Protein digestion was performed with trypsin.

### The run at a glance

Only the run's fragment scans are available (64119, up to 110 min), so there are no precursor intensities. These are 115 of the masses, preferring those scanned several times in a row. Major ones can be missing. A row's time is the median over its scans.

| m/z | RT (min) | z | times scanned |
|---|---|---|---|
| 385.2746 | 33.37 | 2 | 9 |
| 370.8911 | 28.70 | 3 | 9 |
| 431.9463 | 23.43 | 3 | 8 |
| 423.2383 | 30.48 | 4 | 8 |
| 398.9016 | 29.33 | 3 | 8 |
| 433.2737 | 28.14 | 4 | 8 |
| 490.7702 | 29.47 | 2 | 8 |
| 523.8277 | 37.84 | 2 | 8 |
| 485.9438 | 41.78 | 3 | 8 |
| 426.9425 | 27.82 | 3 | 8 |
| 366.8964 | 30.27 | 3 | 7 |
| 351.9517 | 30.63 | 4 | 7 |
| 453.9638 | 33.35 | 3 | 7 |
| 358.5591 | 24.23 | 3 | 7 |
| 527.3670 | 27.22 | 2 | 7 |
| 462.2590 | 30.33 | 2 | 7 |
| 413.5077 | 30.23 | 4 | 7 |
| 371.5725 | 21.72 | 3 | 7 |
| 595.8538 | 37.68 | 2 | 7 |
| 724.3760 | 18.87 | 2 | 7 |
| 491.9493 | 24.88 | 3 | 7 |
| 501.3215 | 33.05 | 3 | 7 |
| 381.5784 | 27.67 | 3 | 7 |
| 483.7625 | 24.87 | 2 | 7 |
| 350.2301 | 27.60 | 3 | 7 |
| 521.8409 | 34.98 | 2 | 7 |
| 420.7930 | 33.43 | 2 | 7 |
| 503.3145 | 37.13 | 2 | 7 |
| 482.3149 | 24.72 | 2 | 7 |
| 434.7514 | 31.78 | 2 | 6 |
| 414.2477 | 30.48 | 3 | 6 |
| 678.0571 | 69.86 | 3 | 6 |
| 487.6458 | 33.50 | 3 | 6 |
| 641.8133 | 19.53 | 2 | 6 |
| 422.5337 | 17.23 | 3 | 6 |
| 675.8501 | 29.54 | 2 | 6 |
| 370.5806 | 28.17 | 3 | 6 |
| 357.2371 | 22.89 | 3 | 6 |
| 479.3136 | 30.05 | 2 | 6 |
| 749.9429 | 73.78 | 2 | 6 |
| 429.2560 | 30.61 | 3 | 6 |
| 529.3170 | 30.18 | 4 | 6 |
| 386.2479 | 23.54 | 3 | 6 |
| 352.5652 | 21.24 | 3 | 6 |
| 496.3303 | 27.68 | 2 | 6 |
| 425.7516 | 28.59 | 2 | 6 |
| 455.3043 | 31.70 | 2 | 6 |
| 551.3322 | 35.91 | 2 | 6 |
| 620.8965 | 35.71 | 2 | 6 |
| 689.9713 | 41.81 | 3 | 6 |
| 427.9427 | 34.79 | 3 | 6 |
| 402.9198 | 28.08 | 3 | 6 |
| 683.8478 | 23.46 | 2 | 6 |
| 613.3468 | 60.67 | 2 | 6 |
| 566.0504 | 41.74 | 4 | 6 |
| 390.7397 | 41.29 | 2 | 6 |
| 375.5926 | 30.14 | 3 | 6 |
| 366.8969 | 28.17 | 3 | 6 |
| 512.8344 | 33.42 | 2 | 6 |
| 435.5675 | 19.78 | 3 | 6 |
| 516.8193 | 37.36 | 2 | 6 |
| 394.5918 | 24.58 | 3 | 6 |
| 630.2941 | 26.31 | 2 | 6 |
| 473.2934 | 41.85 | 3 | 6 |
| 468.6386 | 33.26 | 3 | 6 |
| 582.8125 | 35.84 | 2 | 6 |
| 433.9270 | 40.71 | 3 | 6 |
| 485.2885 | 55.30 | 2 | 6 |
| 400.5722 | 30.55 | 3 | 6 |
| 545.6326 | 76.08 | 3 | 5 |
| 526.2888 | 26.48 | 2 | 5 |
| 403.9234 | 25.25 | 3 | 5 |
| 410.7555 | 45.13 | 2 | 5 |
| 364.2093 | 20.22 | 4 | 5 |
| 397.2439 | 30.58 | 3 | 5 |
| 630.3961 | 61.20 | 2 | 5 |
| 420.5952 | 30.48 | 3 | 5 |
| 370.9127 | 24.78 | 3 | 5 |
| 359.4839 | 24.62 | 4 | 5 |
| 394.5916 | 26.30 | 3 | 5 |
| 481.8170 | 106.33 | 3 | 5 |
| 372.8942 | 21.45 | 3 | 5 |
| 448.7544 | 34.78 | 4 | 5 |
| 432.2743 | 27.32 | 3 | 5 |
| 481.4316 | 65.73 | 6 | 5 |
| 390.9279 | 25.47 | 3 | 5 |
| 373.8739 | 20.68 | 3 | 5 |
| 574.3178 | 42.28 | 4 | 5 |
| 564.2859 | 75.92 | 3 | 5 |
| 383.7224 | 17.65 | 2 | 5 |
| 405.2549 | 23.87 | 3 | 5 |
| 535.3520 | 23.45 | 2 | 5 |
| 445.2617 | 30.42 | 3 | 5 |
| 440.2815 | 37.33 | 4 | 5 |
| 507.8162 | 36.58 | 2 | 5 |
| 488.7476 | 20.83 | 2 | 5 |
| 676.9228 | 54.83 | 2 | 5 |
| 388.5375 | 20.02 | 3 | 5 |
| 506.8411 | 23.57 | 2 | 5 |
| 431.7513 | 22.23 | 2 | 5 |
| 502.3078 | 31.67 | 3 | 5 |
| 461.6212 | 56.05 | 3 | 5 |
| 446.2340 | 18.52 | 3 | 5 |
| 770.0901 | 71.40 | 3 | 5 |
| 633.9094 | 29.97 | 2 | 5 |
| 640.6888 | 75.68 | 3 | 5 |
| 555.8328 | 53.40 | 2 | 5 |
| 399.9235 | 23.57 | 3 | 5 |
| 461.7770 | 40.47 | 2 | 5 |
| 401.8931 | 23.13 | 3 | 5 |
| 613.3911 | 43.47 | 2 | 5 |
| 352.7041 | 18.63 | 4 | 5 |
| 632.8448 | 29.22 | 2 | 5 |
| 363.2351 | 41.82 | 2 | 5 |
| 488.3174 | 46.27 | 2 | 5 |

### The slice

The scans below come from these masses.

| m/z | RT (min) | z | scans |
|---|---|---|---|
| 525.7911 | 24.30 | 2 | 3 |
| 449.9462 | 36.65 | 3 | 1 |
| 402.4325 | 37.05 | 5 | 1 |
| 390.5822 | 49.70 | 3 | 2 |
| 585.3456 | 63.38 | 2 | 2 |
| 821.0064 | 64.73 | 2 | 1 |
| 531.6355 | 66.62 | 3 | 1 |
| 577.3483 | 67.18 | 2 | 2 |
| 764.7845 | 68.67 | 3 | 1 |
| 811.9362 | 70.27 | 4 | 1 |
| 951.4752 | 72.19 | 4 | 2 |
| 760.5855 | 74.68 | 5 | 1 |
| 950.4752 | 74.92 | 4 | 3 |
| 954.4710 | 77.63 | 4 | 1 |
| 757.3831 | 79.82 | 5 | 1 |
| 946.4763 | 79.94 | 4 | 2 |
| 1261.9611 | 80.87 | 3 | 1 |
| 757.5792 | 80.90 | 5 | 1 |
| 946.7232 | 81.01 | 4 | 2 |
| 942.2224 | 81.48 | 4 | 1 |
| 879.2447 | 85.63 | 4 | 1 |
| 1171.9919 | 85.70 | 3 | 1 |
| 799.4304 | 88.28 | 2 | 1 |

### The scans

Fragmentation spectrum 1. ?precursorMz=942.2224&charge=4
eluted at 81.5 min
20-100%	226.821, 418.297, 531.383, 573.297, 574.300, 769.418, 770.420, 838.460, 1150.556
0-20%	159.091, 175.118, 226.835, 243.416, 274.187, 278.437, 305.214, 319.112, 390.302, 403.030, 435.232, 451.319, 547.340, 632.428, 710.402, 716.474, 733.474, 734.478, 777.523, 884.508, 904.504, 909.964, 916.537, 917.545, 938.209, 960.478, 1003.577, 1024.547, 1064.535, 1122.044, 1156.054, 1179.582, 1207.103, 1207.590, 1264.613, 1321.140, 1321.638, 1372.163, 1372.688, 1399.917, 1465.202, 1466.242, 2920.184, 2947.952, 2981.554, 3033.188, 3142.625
Ion assignments:
418.297,b1
838.460,b4
1150.556,y22²⁺
1064.535,y20²⁺
547.340,b2
710.402,b3
1321.638,y25²⁺ M+1
1207.103,y23²⁺
159.091,imm W
960.478,y18²⁺
1321.140,y25²⁺
175.118,y1
909.964,y17²⁺
305.214,tag ion
1122.044,y21²⁺
1179.582,y11
390.302,a1
1024.547,b5
Proposed sequence: (+304.21)-LEYQWTNNIGDAHTIGTRPDN(-17.03)GMLSLGVSYR
Chance of being right: 0.35
Close rivals: -

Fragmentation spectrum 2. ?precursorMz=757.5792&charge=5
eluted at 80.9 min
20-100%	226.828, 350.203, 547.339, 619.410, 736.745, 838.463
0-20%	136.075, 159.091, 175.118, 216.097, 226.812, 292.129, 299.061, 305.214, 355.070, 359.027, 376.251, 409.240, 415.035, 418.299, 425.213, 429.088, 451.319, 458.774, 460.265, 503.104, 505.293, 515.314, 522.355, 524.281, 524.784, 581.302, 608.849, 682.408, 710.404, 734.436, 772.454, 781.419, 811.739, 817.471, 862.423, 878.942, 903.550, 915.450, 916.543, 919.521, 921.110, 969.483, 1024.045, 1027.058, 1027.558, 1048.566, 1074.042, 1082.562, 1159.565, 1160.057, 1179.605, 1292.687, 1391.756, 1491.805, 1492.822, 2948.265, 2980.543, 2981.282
Ion assignments:
547.339,b2
838.463,b4
136.075,imm Y
1160.057,y22²⁺ M+1
1082.562,y10
581.302,y5
159.091,imm W
418.299,b1
710.404,b3
969.483,y18²⁺
781.419,y7
1159.565,y22²⁺
862.423,y16²⁺
175.118,y1
425.213,y3
305.214,tag ion
524.281,y4
682.408,a3
Proposed sequence: (+304.21)-LEYQWTNNIGDAHTIGTRPDN(+0.98)GMLSLGVSYR
Chance of being right: 0.85
Close rivals: -

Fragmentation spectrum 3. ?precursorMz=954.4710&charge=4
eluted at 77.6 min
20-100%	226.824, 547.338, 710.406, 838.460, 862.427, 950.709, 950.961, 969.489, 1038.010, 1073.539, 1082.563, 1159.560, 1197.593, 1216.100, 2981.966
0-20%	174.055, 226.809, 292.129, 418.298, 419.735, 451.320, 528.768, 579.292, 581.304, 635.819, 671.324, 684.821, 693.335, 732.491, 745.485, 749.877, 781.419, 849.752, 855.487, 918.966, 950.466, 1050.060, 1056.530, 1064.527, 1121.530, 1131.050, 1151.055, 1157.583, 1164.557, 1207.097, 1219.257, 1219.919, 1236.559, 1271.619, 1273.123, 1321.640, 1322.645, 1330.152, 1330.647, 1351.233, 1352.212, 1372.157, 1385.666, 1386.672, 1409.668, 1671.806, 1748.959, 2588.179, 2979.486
Ion assignments:
547.338,b2
838.460,b4
1082.563,y10
710.406,b3
1038.010,b15-H2O²⁺
1056.530,b5
418.298,b1
1157.583,b6
1271.619,b7
1064.527,y20-NH3²⁺
781.419,y7
1386.672,b22-H2O²⁺
581.304,y5
1207.097,y23-NH3²⁺
1385.666,b8
Proposed sequence: (+304.21)-LEYQW(+31.99)TNNIGDAHTIGTRPDNGMLSLGVSYR
Chance of being right: 0.40
Close rivals: -

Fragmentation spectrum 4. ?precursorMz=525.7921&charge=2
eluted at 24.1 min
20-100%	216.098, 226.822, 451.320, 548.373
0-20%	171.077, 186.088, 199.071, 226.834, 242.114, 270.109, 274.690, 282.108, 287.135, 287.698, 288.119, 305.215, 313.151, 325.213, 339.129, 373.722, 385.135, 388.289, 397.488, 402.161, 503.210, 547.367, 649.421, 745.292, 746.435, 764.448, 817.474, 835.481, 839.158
Ion assignments:
548.373,y2
216.098,b2
451.320,y1
649.421,y3
835.481,y5
287.135,b3
385.135,b4-NH3
764.448,y4
270.109,b3-NH3
746.435,y4-H2O
402.161,b4
199.071,b2-NH3
288.119,ADT internal
186.088,NA internal
373.722,y4-H2O²⁺
817.474,y5-H2O
503.210,b5
305.215,tag ion
Proposed sequence: TNADTPK(+304.21)
Chance of being right: 0.99
Close rivals: -

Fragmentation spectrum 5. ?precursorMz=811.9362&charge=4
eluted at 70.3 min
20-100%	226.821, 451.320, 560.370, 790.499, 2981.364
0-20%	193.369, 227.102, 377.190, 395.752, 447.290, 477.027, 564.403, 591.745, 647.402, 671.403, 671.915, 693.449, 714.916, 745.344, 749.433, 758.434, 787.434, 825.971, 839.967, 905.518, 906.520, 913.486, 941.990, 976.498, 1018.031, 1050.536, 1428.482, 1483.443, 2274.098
Ion assignments:
451.320,y1
790.499,y4
758.434,b9²⁺
564.403,y2
839.967,b10²⁺
395.752,y4²⁺
749.433,b9-H2O²⁺
671.403,b7²⁺
913.486,b11²⁺
714.916,b8²⁺
227.102,PE internal
941.990,b12²⁺
905.518,y5
976.498,b13-H2O²⁺
693.449,y3
Proposed sequence: (+304.21)-LK(+304.21)EFSGASSYM(+15.99)GSELQDPEIK(+304.21)
Chance of being right: 0.99
Close rivals: -

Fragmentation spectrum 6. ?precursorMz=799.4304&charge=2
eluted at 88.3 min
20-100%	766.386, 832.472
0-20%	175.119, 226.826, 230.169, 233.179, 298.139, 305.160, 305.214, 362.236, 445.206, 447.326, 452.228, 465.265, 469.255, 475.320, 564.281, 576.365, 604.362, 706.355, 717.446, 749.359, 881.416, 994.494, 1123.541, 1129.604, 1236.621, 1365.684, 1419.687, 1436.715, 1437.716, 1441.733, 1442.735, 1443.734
Ion assignments:
766.386,y6
832.472,b5
604.362,b3
469.255,y3
175.119,y1
749.359,y6-NH3
717.446,b4
298.139,PAE internal
362.236,b1
475.320,b2
994.494,y8
1129.604,b8
445.206,PAEF internal
305.160,y2-NH3
881.416,y7
452.228,y3-NH3
305.214,tag ion
447.326,a2
1123.541,y9
576.365,a3
1236.621,y10
Proposed sequence: (+304.21)-GLEIDPAEFFR
Chance of being right: 0.99
Close rivals: -

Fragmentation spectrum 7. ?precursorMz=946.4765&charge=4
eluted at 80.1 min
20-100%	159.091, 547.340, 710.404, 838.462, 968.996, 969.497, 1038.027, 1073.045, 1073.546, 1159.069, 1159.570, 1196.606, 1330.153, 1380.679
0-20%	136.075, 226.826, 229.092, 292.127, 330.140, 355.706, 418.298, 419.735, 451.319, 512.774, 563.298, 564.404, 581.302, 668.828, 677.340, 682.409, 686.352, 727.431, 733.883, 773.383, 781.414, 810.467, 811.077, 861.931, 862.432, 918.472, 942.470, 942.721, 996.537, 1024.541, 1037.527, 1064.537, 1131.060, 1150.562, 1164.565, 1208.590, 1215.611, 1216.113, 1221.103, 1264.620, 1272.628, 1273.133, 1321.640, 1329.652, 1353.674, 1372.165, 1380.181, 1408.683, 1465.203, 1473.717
Relative to scan 2, this peptide measures about 0.98 Da lighter. The peaks in common include that scan's b1, b2, b3, b4, y5 and y7. Moved by the same mass, divided by the ion's charge: scan 2's y16²⁺ to 861.931, y18²⁺ to 968.996, y22²⁺ to 1159.069.
Ion assignments:
1159.570,y22²⁺ M+1
838.462,b4
1159.069,y22²⁺
1073.546,y20²⁺ M+1
547.340,b2
969.497,y18²⁺ M+1
159.091,imm W
1073.045,y20²⁺
710.404,b3
1330.153,y25²⁺ M+1
1038.027,y19²⁺ M+1
1196.606,y11
968.996,y18²⁺
1380.679,y26²⁺ M+1
1216.113,y23²⁺ M+1
1273.133,y24²⁺ M+1
1024.541,b5
862.432,y16²⁺ M+1
918.472,y17²⁺
1037.527,y19²⁺
418.298,b1
1150.562,y22-NH3²⁺
861.931,y16²⁺
1215.611,y23²⁺
1329.652,y25²⁺
136.075,imm Y
1272.628,y24²⁺
1408.683,y13
1380.181,y26²⁺
810.467,a4
781.414,y7
1353.674,b8
563.298,y5-H2O
581.302,y5
229.092,NN internal
330.140,TNN internal
292.127,YQ internal
682.409,a3
Proposed sequence: (+304.21)-LEYQWTNNIGDAHTIGTRPDNGMLSLGVSYR
Chance of being right: 0.99
Close rivals: -

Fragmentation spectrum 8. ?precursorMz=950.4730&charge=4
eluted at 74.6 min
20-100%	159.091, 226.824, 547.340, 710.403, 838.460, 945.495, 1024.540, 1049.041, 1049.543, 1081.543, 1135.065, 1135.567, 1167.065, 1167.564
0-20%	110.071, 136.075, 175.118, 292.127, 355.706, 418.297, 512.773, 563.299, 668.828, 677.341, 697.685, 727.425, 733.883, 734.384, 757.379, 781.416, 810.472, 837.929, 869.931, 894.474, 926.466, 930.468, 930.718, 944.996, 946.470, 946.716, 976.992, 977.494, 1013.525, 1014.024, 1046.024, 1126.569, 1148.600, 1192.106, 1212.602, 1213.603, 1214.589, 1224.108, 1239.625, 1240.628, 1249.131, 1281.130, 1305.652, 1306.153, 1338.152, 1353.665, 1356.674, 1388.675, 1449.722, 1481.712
Relative to scan 7, the neutral mass is about 15.99 Da heavier. The peaks in common include that scan's b1, b2, b3, b4, b5, b8 and y7. Moved by the same mass, divided by the ion's charge: that scan's y11 to 1212.602, y16²⁺ to 869.931, y17²⁺ to 926.466, y18²⁺ to 976.992, y22²⁺ to 1167.065.
Ion assignments:
838.460,b4
1135.567,y22-CH4SO²⁺ M+1
1167.564,y22²⁺ M+1
547.340,b2
159.091,imm W
1135.065,y22-CH4SO²⁺
710.403,b3
945.495,y18-CH4SO²⁺ M+1
1167.065,y22²⁺
1024.540,b5
944.996,y18-CH4SO²⁺
977.494,y18²⁺ M+1
418.297,b1
926.466,y17²⁺
894.474,y17-CH4SO²⁺
1148.600,y11-CH4SO
976.992,y18²⁺
136.075,imm Y
1213.603,y11 M+1
837.929,y16-CH4SO²⁺
869.931,y16²⁺
1212.602,y11
1449.722,b9-NH3
1353.665,b8
1240.628,b7 M+1
1239.625,b7
175.118,y1
781.416,y7
110.071,imm H
Proposed sequence: (+304.21)-LEYQWTNNIGDAHTIGTRPDNGM(+15.99)LSLGVSYR
Chance of being right: 0.90
Close rivals: -

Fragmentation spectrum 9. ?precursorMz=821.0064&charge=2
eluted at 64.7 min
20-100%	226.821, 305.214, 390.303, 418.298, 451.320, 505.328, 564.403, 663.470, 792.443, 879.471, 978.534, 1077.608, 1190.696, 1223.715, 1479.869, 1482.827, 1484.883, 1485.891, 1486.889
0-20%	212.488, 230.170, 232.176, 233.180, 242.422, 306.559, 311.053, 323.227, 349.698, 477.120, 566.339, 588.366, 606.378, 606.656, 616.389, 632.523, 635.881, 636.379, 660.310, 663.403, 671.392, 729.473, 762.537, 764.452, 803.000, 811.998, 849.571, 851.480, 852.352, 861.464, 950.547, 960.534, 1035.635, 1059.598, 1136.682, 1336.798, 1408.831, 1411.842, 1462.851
Ion assignments:
451.320,y1
1077.608,b8
418.298,b1
978.534,b7
564.403,y2
1190.696,b9
879.471,b6
663.470,y3
1223.715,y9
305.214,tag ion
792.443,b5
390.303,a1
505.328,b2
849.571,y5
811.998,parent-H2O²⁺
606.378,b3
1035.635,y7
762.537,y4
960.534,b7-H2O
950.547,a7
1136.682,y8
663.403,b4
861.464,b6-H2O
851.480,a6
1059.598,b8-H2O
588.366,b3-H2O
Proposed sequence: (+304.21)-LSTGESVVIK(+304.21)
Chance of being right: 0.99
Close rivals: -

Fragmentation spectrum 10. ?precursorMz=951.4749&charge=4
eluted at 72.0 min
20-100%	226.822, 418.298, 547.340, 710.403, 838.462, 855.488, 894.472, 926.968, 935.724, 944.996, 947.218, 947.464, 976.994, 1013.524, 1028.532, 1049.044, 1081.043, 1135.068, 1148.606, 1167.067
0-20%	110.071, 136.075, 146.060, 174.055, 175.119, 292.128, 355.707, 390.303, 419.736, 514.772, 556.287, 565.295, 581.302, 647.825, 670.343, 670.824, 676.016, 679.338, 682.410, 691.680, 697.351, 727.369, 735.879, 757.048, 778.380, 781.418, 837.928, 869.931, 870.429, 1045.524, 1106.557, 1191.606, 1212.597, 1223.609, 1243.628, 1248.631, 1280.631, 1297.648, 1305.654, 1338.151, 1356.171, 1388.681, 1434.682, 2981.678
Compared with scan 8, this peptide measures about 4.01 Da heavier. Recurring here: that scan's b3, b4, y1, y7, y11, y16²⁺, y18²⁺ and y22²⁺. Shifted by that mass: that scan's b5 to 1028.532, b7 to 1243.628.
Ion assignments:
1135.068,y22-CH4SO²⁺
547.340,b2
838.462,b4
710.403,b3
1167.067,y22²⁺
1049.044,y20-CH4SO²⁺
944.996,y18-CH4SO²⁺
976.994,y18²⁺
418.298,b1
1028.532,b5
1081.043,y20²⁺
1013.524,y19-CH4SO²⁺
1148.606,y11-CH4SO
947.464,parent-NH3⁴⁺ M+1
947.218,parent-NH3⁴⁺
837.928,y16-CH4SO²⁺
1191.606,y23-CH4SO²⁺
1045.524,y19²⁺
136.075,imm Y
1212.597,y11
870.429,y16²⁺ M+1
292.128,YQ internal
1248.631,y24-CH4SO²⁺
1223.609,y23²⁺
697.351,y19³⁺
1243.628,b7
175.119,y1
869.931,y16²⁺
1280.631,y24²⁺
581.302,y5
110.071,imm H
778.380,y22³⁺
781.418,y7
390.303,a1
682.410,a3
Proposed sequence: (+304.21)-LEYQW(+3.99)TNNIGDAHTIGTRPDNGM(+15.99)LSLGVSYR
Chance of being right: 0.90
Close rivals: -

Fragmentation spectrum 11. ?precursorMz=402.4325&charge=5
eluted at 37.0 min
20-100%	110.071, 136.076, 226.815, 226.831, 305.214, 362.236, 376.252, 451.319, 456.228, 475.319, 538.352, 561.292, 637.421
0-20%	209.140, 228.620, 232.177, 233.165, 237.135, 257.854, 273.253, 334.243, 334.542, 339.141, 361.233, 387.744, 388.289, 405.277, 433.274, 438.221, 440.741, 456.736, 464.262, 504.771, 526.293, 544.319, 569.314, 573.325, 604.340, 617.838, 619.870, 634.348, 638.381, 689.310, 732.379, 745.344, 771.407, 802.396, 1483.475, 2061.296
Ion assignments:
362.236,b1
538.352,y2
110.071,imm H
637.421,y3
451.319,y1
305.214,tag ion
561.292,b8²⁺
433.274,b2
617.838,b9²⁺
387.744,y4²⁺
464.262,HVNL internal
771.407,b5
405.277,a2
634.348,b4
334.542,y6³⁺
334.243,a1
209.140,HV-CO internal
339.141,SNH internal
237.135,HV internal
Proposed sequence: (+304.21)-GASNHHVNLHVSK(+304.21)
Chance of being right: 0.99
Close rivals: -

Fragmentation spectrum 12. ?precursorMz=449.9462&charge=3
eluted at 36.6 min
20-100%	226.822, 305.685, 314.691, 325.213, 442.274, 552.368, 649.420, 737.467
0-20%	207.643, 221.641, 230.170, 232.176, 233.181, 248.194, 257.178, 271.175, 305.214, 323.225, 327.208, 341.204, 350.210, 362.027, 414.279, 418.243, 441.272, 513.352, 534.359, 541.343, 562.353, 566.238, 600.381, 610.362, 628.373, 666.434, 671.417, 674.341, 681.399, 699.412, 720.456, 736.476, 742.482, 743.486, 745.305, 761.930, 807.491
Ion assignments:
442.274,b1
305.685,b3-H2O²⁺
552.368,y2
649.420,y3
314.691,b3²⁺
325.213,y3²⁺
305.214,tag ion
221.641,b1²⁺
628.373,b3
414.279,a1
541.343,b2
610.362,b3-H2O
350.210,b4²⁺
341.204,b4-H2O²⁺
699.412,b4
534.359,y2-H2O
720.456,y4
271.175,b2²⁺
807.491,y5
671.417,a4
681.399,b4-H2O
600.381,a3
513.352,a2
Proposed sequence: (+304.21)-HVSAPTK(+304.21)
Chance of being right: 0.98
Close rivals: -

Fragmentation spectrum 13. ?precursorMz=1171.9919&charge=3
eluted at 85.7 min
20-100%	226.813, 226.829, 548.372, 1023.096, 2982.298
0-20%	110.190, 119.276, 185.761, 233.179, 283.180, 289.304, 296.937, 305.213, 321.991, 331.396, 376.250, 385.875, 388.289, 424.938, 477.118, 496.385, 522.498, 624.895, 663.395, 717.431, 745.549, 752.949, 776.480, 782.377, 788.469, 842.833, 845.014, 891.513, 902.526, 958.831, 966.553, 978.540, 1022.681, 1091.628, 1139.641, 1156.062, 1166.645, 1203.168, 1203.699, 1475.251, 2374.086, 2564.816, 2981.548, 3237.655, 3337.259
Ion assignments:
548.372,y2
1023.096,b14²⁺
788.469,b10²⁺
966.553,b13²⁺
902.526,b12²⁺
663.395,y3
891.513,y5
1022.681,b4
752.949,b9²⁺
845.014,b11²⁺
978.540,y6
376.250,b1
776.480,y4
624.895,b6²⁺
1139.641,b16-NH3²⁺
305.213,tag ion
717.431,b8²⁺
1091.628,y7
1203.168,b17-H2O²⁺
Proposed sequence: (+304.21)-ATLK(+304.21)PEGQAALDQLYSQLSN(+0.98)LDPK(+304.21)
Chance of being right: 0.99
Close rivals: -

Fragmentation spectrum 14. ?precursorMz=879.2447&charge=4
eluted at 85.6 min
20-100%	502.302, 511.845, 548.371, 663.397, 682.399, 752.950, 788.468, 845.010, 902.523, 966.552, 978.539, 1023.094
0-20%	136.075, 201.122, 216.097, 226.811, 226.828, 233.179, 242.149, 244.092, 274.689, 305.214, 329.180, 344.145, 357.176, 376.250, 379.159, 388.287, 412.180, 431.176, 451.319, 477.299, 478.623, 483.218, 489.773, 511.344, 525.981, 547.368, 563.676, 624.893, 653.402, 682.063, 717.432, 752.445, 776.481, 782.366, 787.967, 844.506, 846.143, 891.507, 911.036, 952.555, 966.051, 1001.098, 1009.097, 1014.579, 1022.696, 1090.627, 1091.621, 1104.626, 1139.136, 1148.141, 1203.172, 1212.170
Same neutral mass as scan 13, in a different charge state and at about the same time. Shared peaks include scan 13's b13²⁺, b14²⁺, y2, y3, y4, y5, y6 and y7.
Ion assignments:
548.371,y2
966.552,b13²⁺
511.845,b4²⁺
788.468,b10²⁺
902.523,b12²⁺
1023.094,b14²⁺
663.397,y3
752.950,b9²⁺
845.010,b11²⁺
978.539,y6
717.432,b8²⁺
451.319,y1
891.507,y5
624.893,b6²⁺
1104.626,b15²⁺
136.075,imm Y
776.481,y4
431.176,SN(+0.98)LD internal
1139.136,b16-H2O²⁺
357.176,LDQ internal
216.097,SQ internal
274.689,y2²⁺
653.402,b7²⁺
244.092,DQ internal
1091.621,y7
1148.141,b16²⁺
201.122,LS internal
489.773,y6²⁺
329.180,SQL internal
412.180,PEGQ internal
1014.579,b14-NH3²⁺
305.214,tag ion
344.145,N(+0.98)LD internal
477.299,b2
376.250,b1
379.159,YSQ internal
1212.170,b17²⁺
483.218,PEGQA internal
242.149,QL internal
1203.172,b17-H2O²⁺
Proposed sequence: (+304.21)-ATLK(+304.21)PEGQAALDQLYSQLSN(+0.98)LDPK(+304.21)
Chance of being right: 0.99
Close rivals: -

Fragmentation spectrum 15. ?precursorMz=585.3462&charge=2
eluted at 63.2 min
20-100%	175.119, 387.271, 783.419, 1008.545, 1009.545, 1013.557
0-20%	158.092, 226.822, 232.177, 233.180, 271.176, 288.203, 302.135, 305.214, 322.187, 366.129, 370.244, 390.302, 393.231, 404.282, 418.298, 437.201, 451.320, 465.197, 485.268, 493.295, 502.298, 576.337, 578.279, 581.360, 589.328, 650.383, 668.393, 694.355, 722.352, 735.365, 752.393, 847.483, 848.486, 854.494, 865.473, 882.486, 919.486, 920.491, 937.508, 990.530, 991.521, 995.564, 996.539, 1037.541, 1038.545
Ion assignments:
387.271,y3
783.419,b4
175.119,y1
882.486,b5
418.298,b1
752.393,y6
271.176,y2-NH3
305.214,tag ion
995.564,b6
390.302,a1
366.129,YSD internal
581.360,b2
288.203,y2
502.298,y4
158.092,y1-NH3
735.365,y6-NH3
668.393,b3
465.197,YSDV internal
576.337,parent-H2O²⁺
854.494,a5
485.268,y4-NH3
589.328,y5
370.244,y3-NH3
302.135,SDV internal
650.383,b3-H2O
Proposed sequence: (+304.21)-IYSDVLR
Chance of being right: 0.99
Close rivals: -

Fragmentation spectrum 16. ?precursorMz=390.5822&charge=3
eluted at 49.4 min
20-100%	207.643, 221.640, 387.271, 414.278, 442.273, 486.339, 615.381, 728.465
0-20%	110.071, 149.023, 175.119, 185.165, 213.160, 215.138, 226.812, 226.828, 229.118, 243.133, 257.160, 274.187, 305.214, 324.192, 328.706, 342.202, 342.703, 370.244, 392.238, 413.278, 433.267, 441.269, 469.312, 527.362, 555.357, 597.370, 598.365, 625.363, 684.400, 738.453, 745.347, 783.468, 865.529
Ion assignments:
442.273,b1
615.381,y5
486.339,y4
414.278,a1
221.640,b1²⁺
728.465,y6
387.271,y3
175.119,y1
342.703,b3²⁺
305.214,tag ion
597.370,y5-H2O
257.160,y2-NH3
110.071,imm H
342.202,IEV internal
274.187,y2
213.160,VI internal
229.118,EV internal
370.244,y3-NH3
185.165,VI-CO internal
215.138,IE-CO internal
684.400,b3
555.357,b2
243.133,IE internal
392.238,b4²⁺
441.269,EVIV internal
324.192,IEV-H2O internal
469.312,y4-NH3
527.362,a2
783.468,b4
Proposed sequence: (+304.21)-HIEVIVR
Chance of being right: 0.99
Close rivals: -

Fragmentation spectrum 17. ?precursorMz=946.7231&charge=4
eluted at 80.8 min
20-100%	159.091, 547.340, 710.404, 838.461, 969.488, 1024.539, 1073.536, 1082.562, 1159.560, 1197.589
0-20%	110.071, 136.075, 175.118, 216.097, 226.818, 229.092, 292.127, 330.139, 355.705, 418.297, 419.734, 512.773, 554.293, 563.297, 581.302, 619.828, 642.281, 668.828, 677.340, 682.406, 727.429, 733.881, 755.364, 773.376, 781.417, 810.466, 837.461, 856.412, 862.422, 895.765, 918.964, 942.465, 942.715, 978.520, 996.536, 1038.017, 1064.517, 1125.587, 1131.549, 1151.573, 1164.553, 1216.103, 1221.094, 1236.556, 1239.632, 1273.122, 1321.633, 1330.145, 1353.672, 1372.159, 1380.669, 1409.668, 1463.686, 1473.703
Same neutral mass as scan 2, in a different charge state and at about the same time. Shared peaks include that scan's b4, y1, y5, y7, y10, y16²⁺, y18²⁺ and y22²⁺.
Ion assignments:
838.461,b4
1082.562,y10
1159.560,y22²⁺
547.340,b2
159.091,imm W
1073.536,y20²⁺
1197.589,y11
710.404,b3
969.488,y18²⁺
1024.539,b5
1038.017,y19²⁺
1216.103,y23²⁺
942.715,parent-NH3⁴⁺ M+1
862.422,y16²⁺
418.297,b1
918.964,y17²⁺
1330.145,y25²⁺
1273.122,y24²⁺
136.075,imm Y
942.465,parent-NH3⁴⁺
1380.669,y26²⁺
1125.587,b6
810.466,a4
1353.672,b8
563.297,y5-H2O
1409.668,y13
110.071,imm H
1321.633,y25-NH3²⁺
175.118,y1
781.417,y7
581.302,y5
1372.159,y26-NH3²⁺
1473.703,y27²⁺
1239.632,b7
229.092,NN internal
330.139,TNN internal
216.097,TN internal
682.406,a3
292.127,YQ internal
773.376,y22³⁺
Proposed sequence: (+304.21)-LEYQWTNNIGDAHTIGTRPDN(+0.98)GMLSLGVSYR
Chance of being right: 0.99
Close rivals: -

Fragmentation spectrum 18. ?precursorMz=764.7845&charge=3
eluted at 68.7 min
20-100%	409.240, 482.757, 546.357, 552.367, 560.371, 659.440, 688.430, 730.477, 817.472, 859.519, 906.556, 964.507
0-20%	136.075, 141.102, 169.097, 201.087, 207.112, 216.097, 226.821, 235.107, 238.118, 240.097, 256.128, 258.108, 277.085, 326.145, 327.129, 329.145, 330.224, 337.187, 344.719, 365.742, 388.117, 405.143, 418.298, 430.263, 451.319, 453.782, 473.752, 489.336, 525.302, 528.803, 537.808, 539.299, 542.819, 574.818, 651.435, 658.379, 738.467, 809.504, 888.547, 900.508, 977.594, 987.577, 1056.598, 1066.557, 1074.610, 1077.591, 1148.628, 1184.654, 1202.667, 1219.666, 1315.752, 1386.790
Ion assignments:
906.556,y6
552.367,y2
730.477,b4
659.440,b3
859.519,b5
546.357,b2
738.467,y4
451.319,y1
418.298,b1
987.577,b6
651.435,y3
977.594,y7
453.782,y6²⁺
1202.667,b8
1074.610,b7
809.504,y5
169.097,AP internal
216.097,QS internal
1315.752,b9
1056.598,b7-H2O
1386.790,b10
256.128,PAS internal
258.108,EQ internal
238.118,PAS-H2O internal
201.087,AE internal
329.145,AEQ internal
240.097,EQ-H2O internal
1184.654,b8-H2O
888.547,y6-H2O
141.102,AP-CO internal
Proposed sequence: (+304.21)-IQIAEQSQLAPASVTK(+304.21)
Chance of being right: 0.99
Close rivals: -
Looks chimeric with: (+304.21)-LAAQEM(+15.99)LAAYAG, 2+, precursor 764.90. Ions: b2 489.336, b3 560.371, b4 688.430, b5 817.472, b6 964.507, b7 1077.591, b8 1148.628, b9 1219.666

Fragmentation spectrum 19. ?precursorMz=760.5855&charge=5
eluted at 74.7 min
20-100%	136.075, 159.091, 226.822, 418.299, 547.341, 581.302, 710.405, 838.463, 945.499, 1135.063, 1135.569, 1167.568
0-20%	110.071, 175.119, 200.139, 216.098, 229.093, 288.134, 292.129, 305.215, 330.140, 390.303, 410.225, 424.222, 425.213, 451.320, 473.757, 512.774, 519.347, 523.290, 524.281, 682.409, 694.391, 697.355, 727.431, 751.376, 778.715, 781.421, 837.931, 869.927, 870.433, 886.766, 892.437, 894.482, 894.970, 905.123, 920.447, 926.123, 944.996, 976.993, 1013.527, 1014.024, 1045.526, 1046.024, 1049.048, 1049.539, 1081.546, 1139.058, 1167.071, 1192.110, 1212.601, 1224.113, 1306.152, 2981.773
The same neutral mass as scan 8, in a different charge state and at about the same time. Shared peaks include that scan's b3, b4, y1, y7, y11, y16²⁺, y18²⁺ and y22²⁺.
Ion assignments:
547.341,b2
838.463,b4
159.091,imm W
710.405,b3
1135.569,y22-CH4SO²⁺ M+1
136.075,imm Y
1167.568,y22²⁺ M+1
581.302,y5
418.299,b1
945.499,y18-CH4SO²⁺ M+1
1135.063,y22-CH4SO²⁺
976.993,y18²⁺
694.391,y6
1167.071,y22²⁺
1081.546,y10-NH3
944.996,y18-CH4SO²⁺
870.433,y16²⁺ M+1
229.093,NN internal
330.140,TNN internal
1014.024,y19-CH4SO²⁺ M+1
781.421,y7
1046.024,y19²⁺ M+1
869.927,y16²⁺
425.213,y3
837.931,y16-CH4SO²⁺
292.129,YQ internal
682.409,a3
1013.527,y19-CH4SO²⁺
175.119,y1
1045.526,y19²⁺
216.098,TN internal
110.071,imm H
519.347,a2
390.303,a1
697.355,y19³⁺
524.281,y4
1212.601,y11
288.134,WT internal
305.215,tag ion
Proposed sequence: (+304.21)-LEYQWTNNIGDAHTIGTRPDNGM(+15.99)LSLGVSYR
Chance of being right: 0.99
Close rivals: -

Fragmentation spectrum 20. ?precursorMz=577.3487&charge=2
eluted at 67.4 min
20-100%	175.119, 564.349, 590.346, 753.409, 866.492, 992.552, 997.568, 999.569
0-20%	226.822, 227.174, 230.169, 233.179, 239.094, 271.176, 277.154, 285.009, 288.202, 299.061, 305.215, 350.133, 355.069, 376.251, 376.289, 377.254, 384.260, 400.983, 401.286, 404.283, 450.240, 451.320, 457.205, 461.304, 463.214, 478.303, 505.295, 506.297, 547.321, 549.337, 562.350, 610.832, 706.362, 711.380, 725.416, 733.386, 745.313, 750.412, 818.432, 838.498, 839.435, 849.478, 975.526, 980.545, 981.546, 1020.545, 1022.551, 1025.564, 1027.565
Ion assignments:
753.409,b4
175.119,y1
590.346,b3
564.349,y4
866.492,b5
750.412,y6
404.283,b1
271.176,y2-NH3
350.133,GEY internal
725.416,a4
838.498,a5
463.214,GEYL internal
305.215,tag ion
376.289,a1
461.304,b2
288.202,y2
733.386,y6-NH3
401.286,y3
384.260,y3-NH3
547.321,y4-NH3
562.350,a3
Proposed sequence: (+304.21)-VGEYLLR
Chance of being right: 0.99
Close rivals: -

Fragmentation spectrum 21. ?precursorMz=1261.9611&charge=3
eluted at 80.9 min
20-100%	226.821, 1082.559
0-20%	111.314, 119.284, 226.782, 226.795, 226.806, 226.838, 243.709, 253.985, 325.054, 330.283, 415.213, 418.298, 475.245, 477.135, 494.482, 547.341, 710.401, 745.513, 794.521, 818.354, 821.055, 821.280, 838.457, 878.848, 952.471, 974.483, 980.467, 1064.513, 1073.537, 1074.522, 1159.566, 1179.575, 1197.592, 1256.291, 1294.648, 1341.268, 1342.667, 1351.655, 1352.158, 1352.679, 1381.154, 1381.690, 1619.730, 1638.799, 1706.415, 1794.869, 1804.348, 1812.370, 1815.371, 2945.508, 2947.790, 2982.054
Ion assignments:
1082.559,y10
1197.592,y11
1352.158,b21²⁺ M+1
1073.537,y20²⁺
547.341,b2
1256.291,parent-NH3³⁺
1638.799,b11
710.401,b3
1351.655,b21²⁺
1179.575,y11-H2O
1064.513,y20-H2O²⁺
1342.667,b21-H2O²⁺
838.457,b4
1159.566,y22²⁺
418.298,b1
974.483,b14²⁺
Proposed sequence: (+304.21)-LEYQWTNNIGDAHTIGTRPDN(+0.98)GMLSLGVSYR
Chance of being right: 0.40
Close rivals: -

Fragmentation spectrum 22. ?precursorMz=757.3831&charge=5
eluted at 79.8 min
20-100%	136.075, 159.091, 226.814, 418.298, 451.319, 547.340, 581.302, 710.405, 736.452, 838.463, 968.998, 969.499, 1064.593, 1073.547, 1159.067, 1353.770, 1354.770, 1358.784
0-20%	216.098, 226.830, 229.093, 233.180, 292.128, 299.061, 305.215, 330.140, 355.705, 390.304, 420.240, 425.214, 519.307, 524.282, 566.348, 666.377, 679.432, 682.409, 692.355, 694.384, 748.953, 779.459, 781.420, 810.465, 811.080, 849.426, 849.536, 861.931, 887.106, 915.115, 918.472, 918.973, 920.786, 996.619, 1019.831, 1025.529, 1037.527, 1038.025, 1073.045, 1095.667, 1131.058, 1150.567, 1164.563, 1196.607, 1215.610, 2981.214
The same neutral mass as scan 7, at another charge and at about the same time. The peaks in common include scan 7's y11, y16²⁺, y17²⁺, y18²⁺, y19²⁺, y20²⁺, y22²⁺ and y23²⁺.
Ion assignments:
547.340,b2
838.463,b4
159.091,imm W
581.302,y5
710.405,b3
969.499,y18²⁺ M+1
1159.067,y22²⁺
136.075,imm Y
418.298,b1
968.998,y18²⁺
1073.547,y20²⁺ M+1
1038.025,y19²⁺ M+1
918.973,y17²⁺ M+1
861.931,y16²⁺
781.420,y7
1073.045,y20²⁺
918.472,y17²⁺
694.384,y6
1037.527,y19²⁺
425.214,y3
1196.607,y11
216.098,TN internal
810.465,a4
330.140,TNN internal
524.282,y4
390.304,a1
305.215,tag ion
682.409,a3
292.128,YQ internal
229.093,NN internal
1215.610,y23²⁺
Proposed sequence: (+304.21)-LEYQWTNNIGDAHTIGTRPDNGMLSLGVSYR
Chance of being right: 0.99
Close rivals: -
Looks chimeric with: (+304.21)-DVFLGLDK(+304.21), 2+, precursor 757.96. Ions: y1 451.319, b2 519.307, y2 566.348, b3 666.377, y3 679.432, y4 736.452, b4 779.459, y5 849.536, b7 1064.593, y7 1095.667

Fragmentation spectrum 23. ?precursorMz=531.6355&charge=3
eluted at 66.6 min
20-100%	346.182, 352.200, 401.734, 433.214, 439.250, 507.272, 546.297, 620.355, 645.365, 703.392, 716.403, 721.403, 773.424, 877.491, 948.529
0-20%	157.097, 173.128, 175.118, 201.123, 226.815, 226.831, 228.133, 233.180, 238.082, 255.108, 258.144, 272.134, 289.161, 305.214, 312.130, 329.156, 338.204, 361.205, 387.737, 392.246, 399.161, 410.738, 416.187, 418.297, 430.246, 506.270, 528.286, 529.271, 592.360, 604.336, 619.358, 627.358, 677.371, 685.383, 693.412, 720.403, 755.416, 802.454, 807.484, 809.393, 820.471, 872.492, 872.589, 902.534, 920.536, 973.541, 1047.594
Ion assignments:
721.403,b4
773.424,y8
546.297,y5
703.392,b4-H2O
507.272,b2
433.214,y4
620.355,b3
645.365,y6
877.491,b6
346.182,y3
948.529,b7
716.403,y7
872.492,y9
228.133,VGA internal
175.118,y1
416.187,y4-NH3
529.271,y5-NH3
820.471,b5
173.128,TV-CO internal
693.412,a4
592.360,a3
392.246,b1
755.416,y8-H2O
802.454,b5-H2O
329.156,y3-NH3
272.134,y2-NH3
528.286,y5-H2O
157.097,VG internal
305.214,tag ion
201.123,TV internal
258.144,TVG internal
1047.594,b8
627.358,y6-H2O
289.161,y2
973.541,y10
920.536,a7
Proposed sequence: (+304.21)-SDLTVGAVLSGNR
Chance of being right: 0.99
Close rivals: -

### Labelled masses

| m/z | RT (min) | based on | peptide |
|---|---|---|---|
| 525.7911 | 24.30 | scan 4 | TNADTPK(+304.21) |
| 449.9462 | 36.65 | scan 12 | (+304.21)-HVSAPTK(+304.21) |
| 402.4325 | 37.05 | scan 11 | (+304.21)-GASNHHVNLHVSK(+304.21) |
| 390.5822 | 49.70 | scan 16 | (+304.21)-HIEVIVR |
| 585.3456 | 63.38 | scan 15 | (+304.21)-IYSDVLR |
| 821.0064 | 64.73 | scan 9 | (+304.21)-LSTGESVVIK(+304.21) |
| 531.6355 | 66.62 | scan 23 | (+304.21)-SDLTVGAVLSGNR |
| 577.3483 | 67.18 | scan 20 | (+304.21)-VGEYLLR |
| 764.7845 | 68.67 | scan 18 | (+304.21)-IQIAEQSQLAPASVTK(+304.21) |
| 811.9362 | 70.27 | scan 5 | (+304.21)-LK(+304.21)EFSGASSYM(+15.99)GSELQDPEIK(+304.21) |
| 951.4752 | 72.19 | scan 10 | (+304.21)-LEYQW(+3.99)TNNIGDAHTIGTRPDNGM(+15.99)LSLGVSYR |
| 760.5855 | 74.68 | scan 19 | (+304.21)-LEYQWTNNIGDAHTIGTRPDNGM(+15.99)LSLGVSYR |
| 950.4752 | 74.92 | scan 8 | (+304.21)-LEYQWTNNIGDAHTIGTRPDNGM(+15.99)LSLGVSYR |
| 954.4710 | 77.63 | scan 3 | (+304.21)-LEYQW(+31.99)TNNIGDAHTIGTRPDNGMLSLGVSYR (only a guess) |
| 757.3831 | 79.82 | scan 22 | (+304.21)-LEYQWTNNIGDAHTIGTRPDNGMLSLGVSYR |
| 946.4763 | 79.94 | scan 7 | (+304.21)-LEYQWTNNIGDAHTIGTRPDNGMLSLGVSYR |
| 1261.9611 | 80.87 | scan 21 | (+304.21)-LEYQWTNNIGDAHTIGTRPDN(+0.98)GMLSLGVSYR (only a guess) |
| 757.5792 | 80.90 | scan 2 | (+304.21)-LEYQWTNNIGDAHTIGTRPDN(+0.98)GMLSLGVSYR |
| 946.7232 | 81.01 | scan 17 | (+304.21)-LEYQWTNNIGDAHTIGTRPDN(+0.98)GMLSLGVSYR |
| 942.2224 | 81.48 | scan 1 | (+304.21)-LEYQWTNNIGDAHTIGTRPDN(-17.03)GMLSLGVSYR (only a guess) |
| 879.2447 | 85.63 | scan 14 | (+304.21)-ATLK(+304.21)PEGQAALDQLYSQLSN(+0.98)LDPK(+304.21) |
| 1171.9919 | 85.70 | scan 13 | (+304.21)-ATLK(+304.21)PEGQAALDQLYSQLSN(+0.98)LDPK(+304.21) |
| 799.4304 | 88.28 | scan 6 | (+304.21)-GLEIDPAEFFR |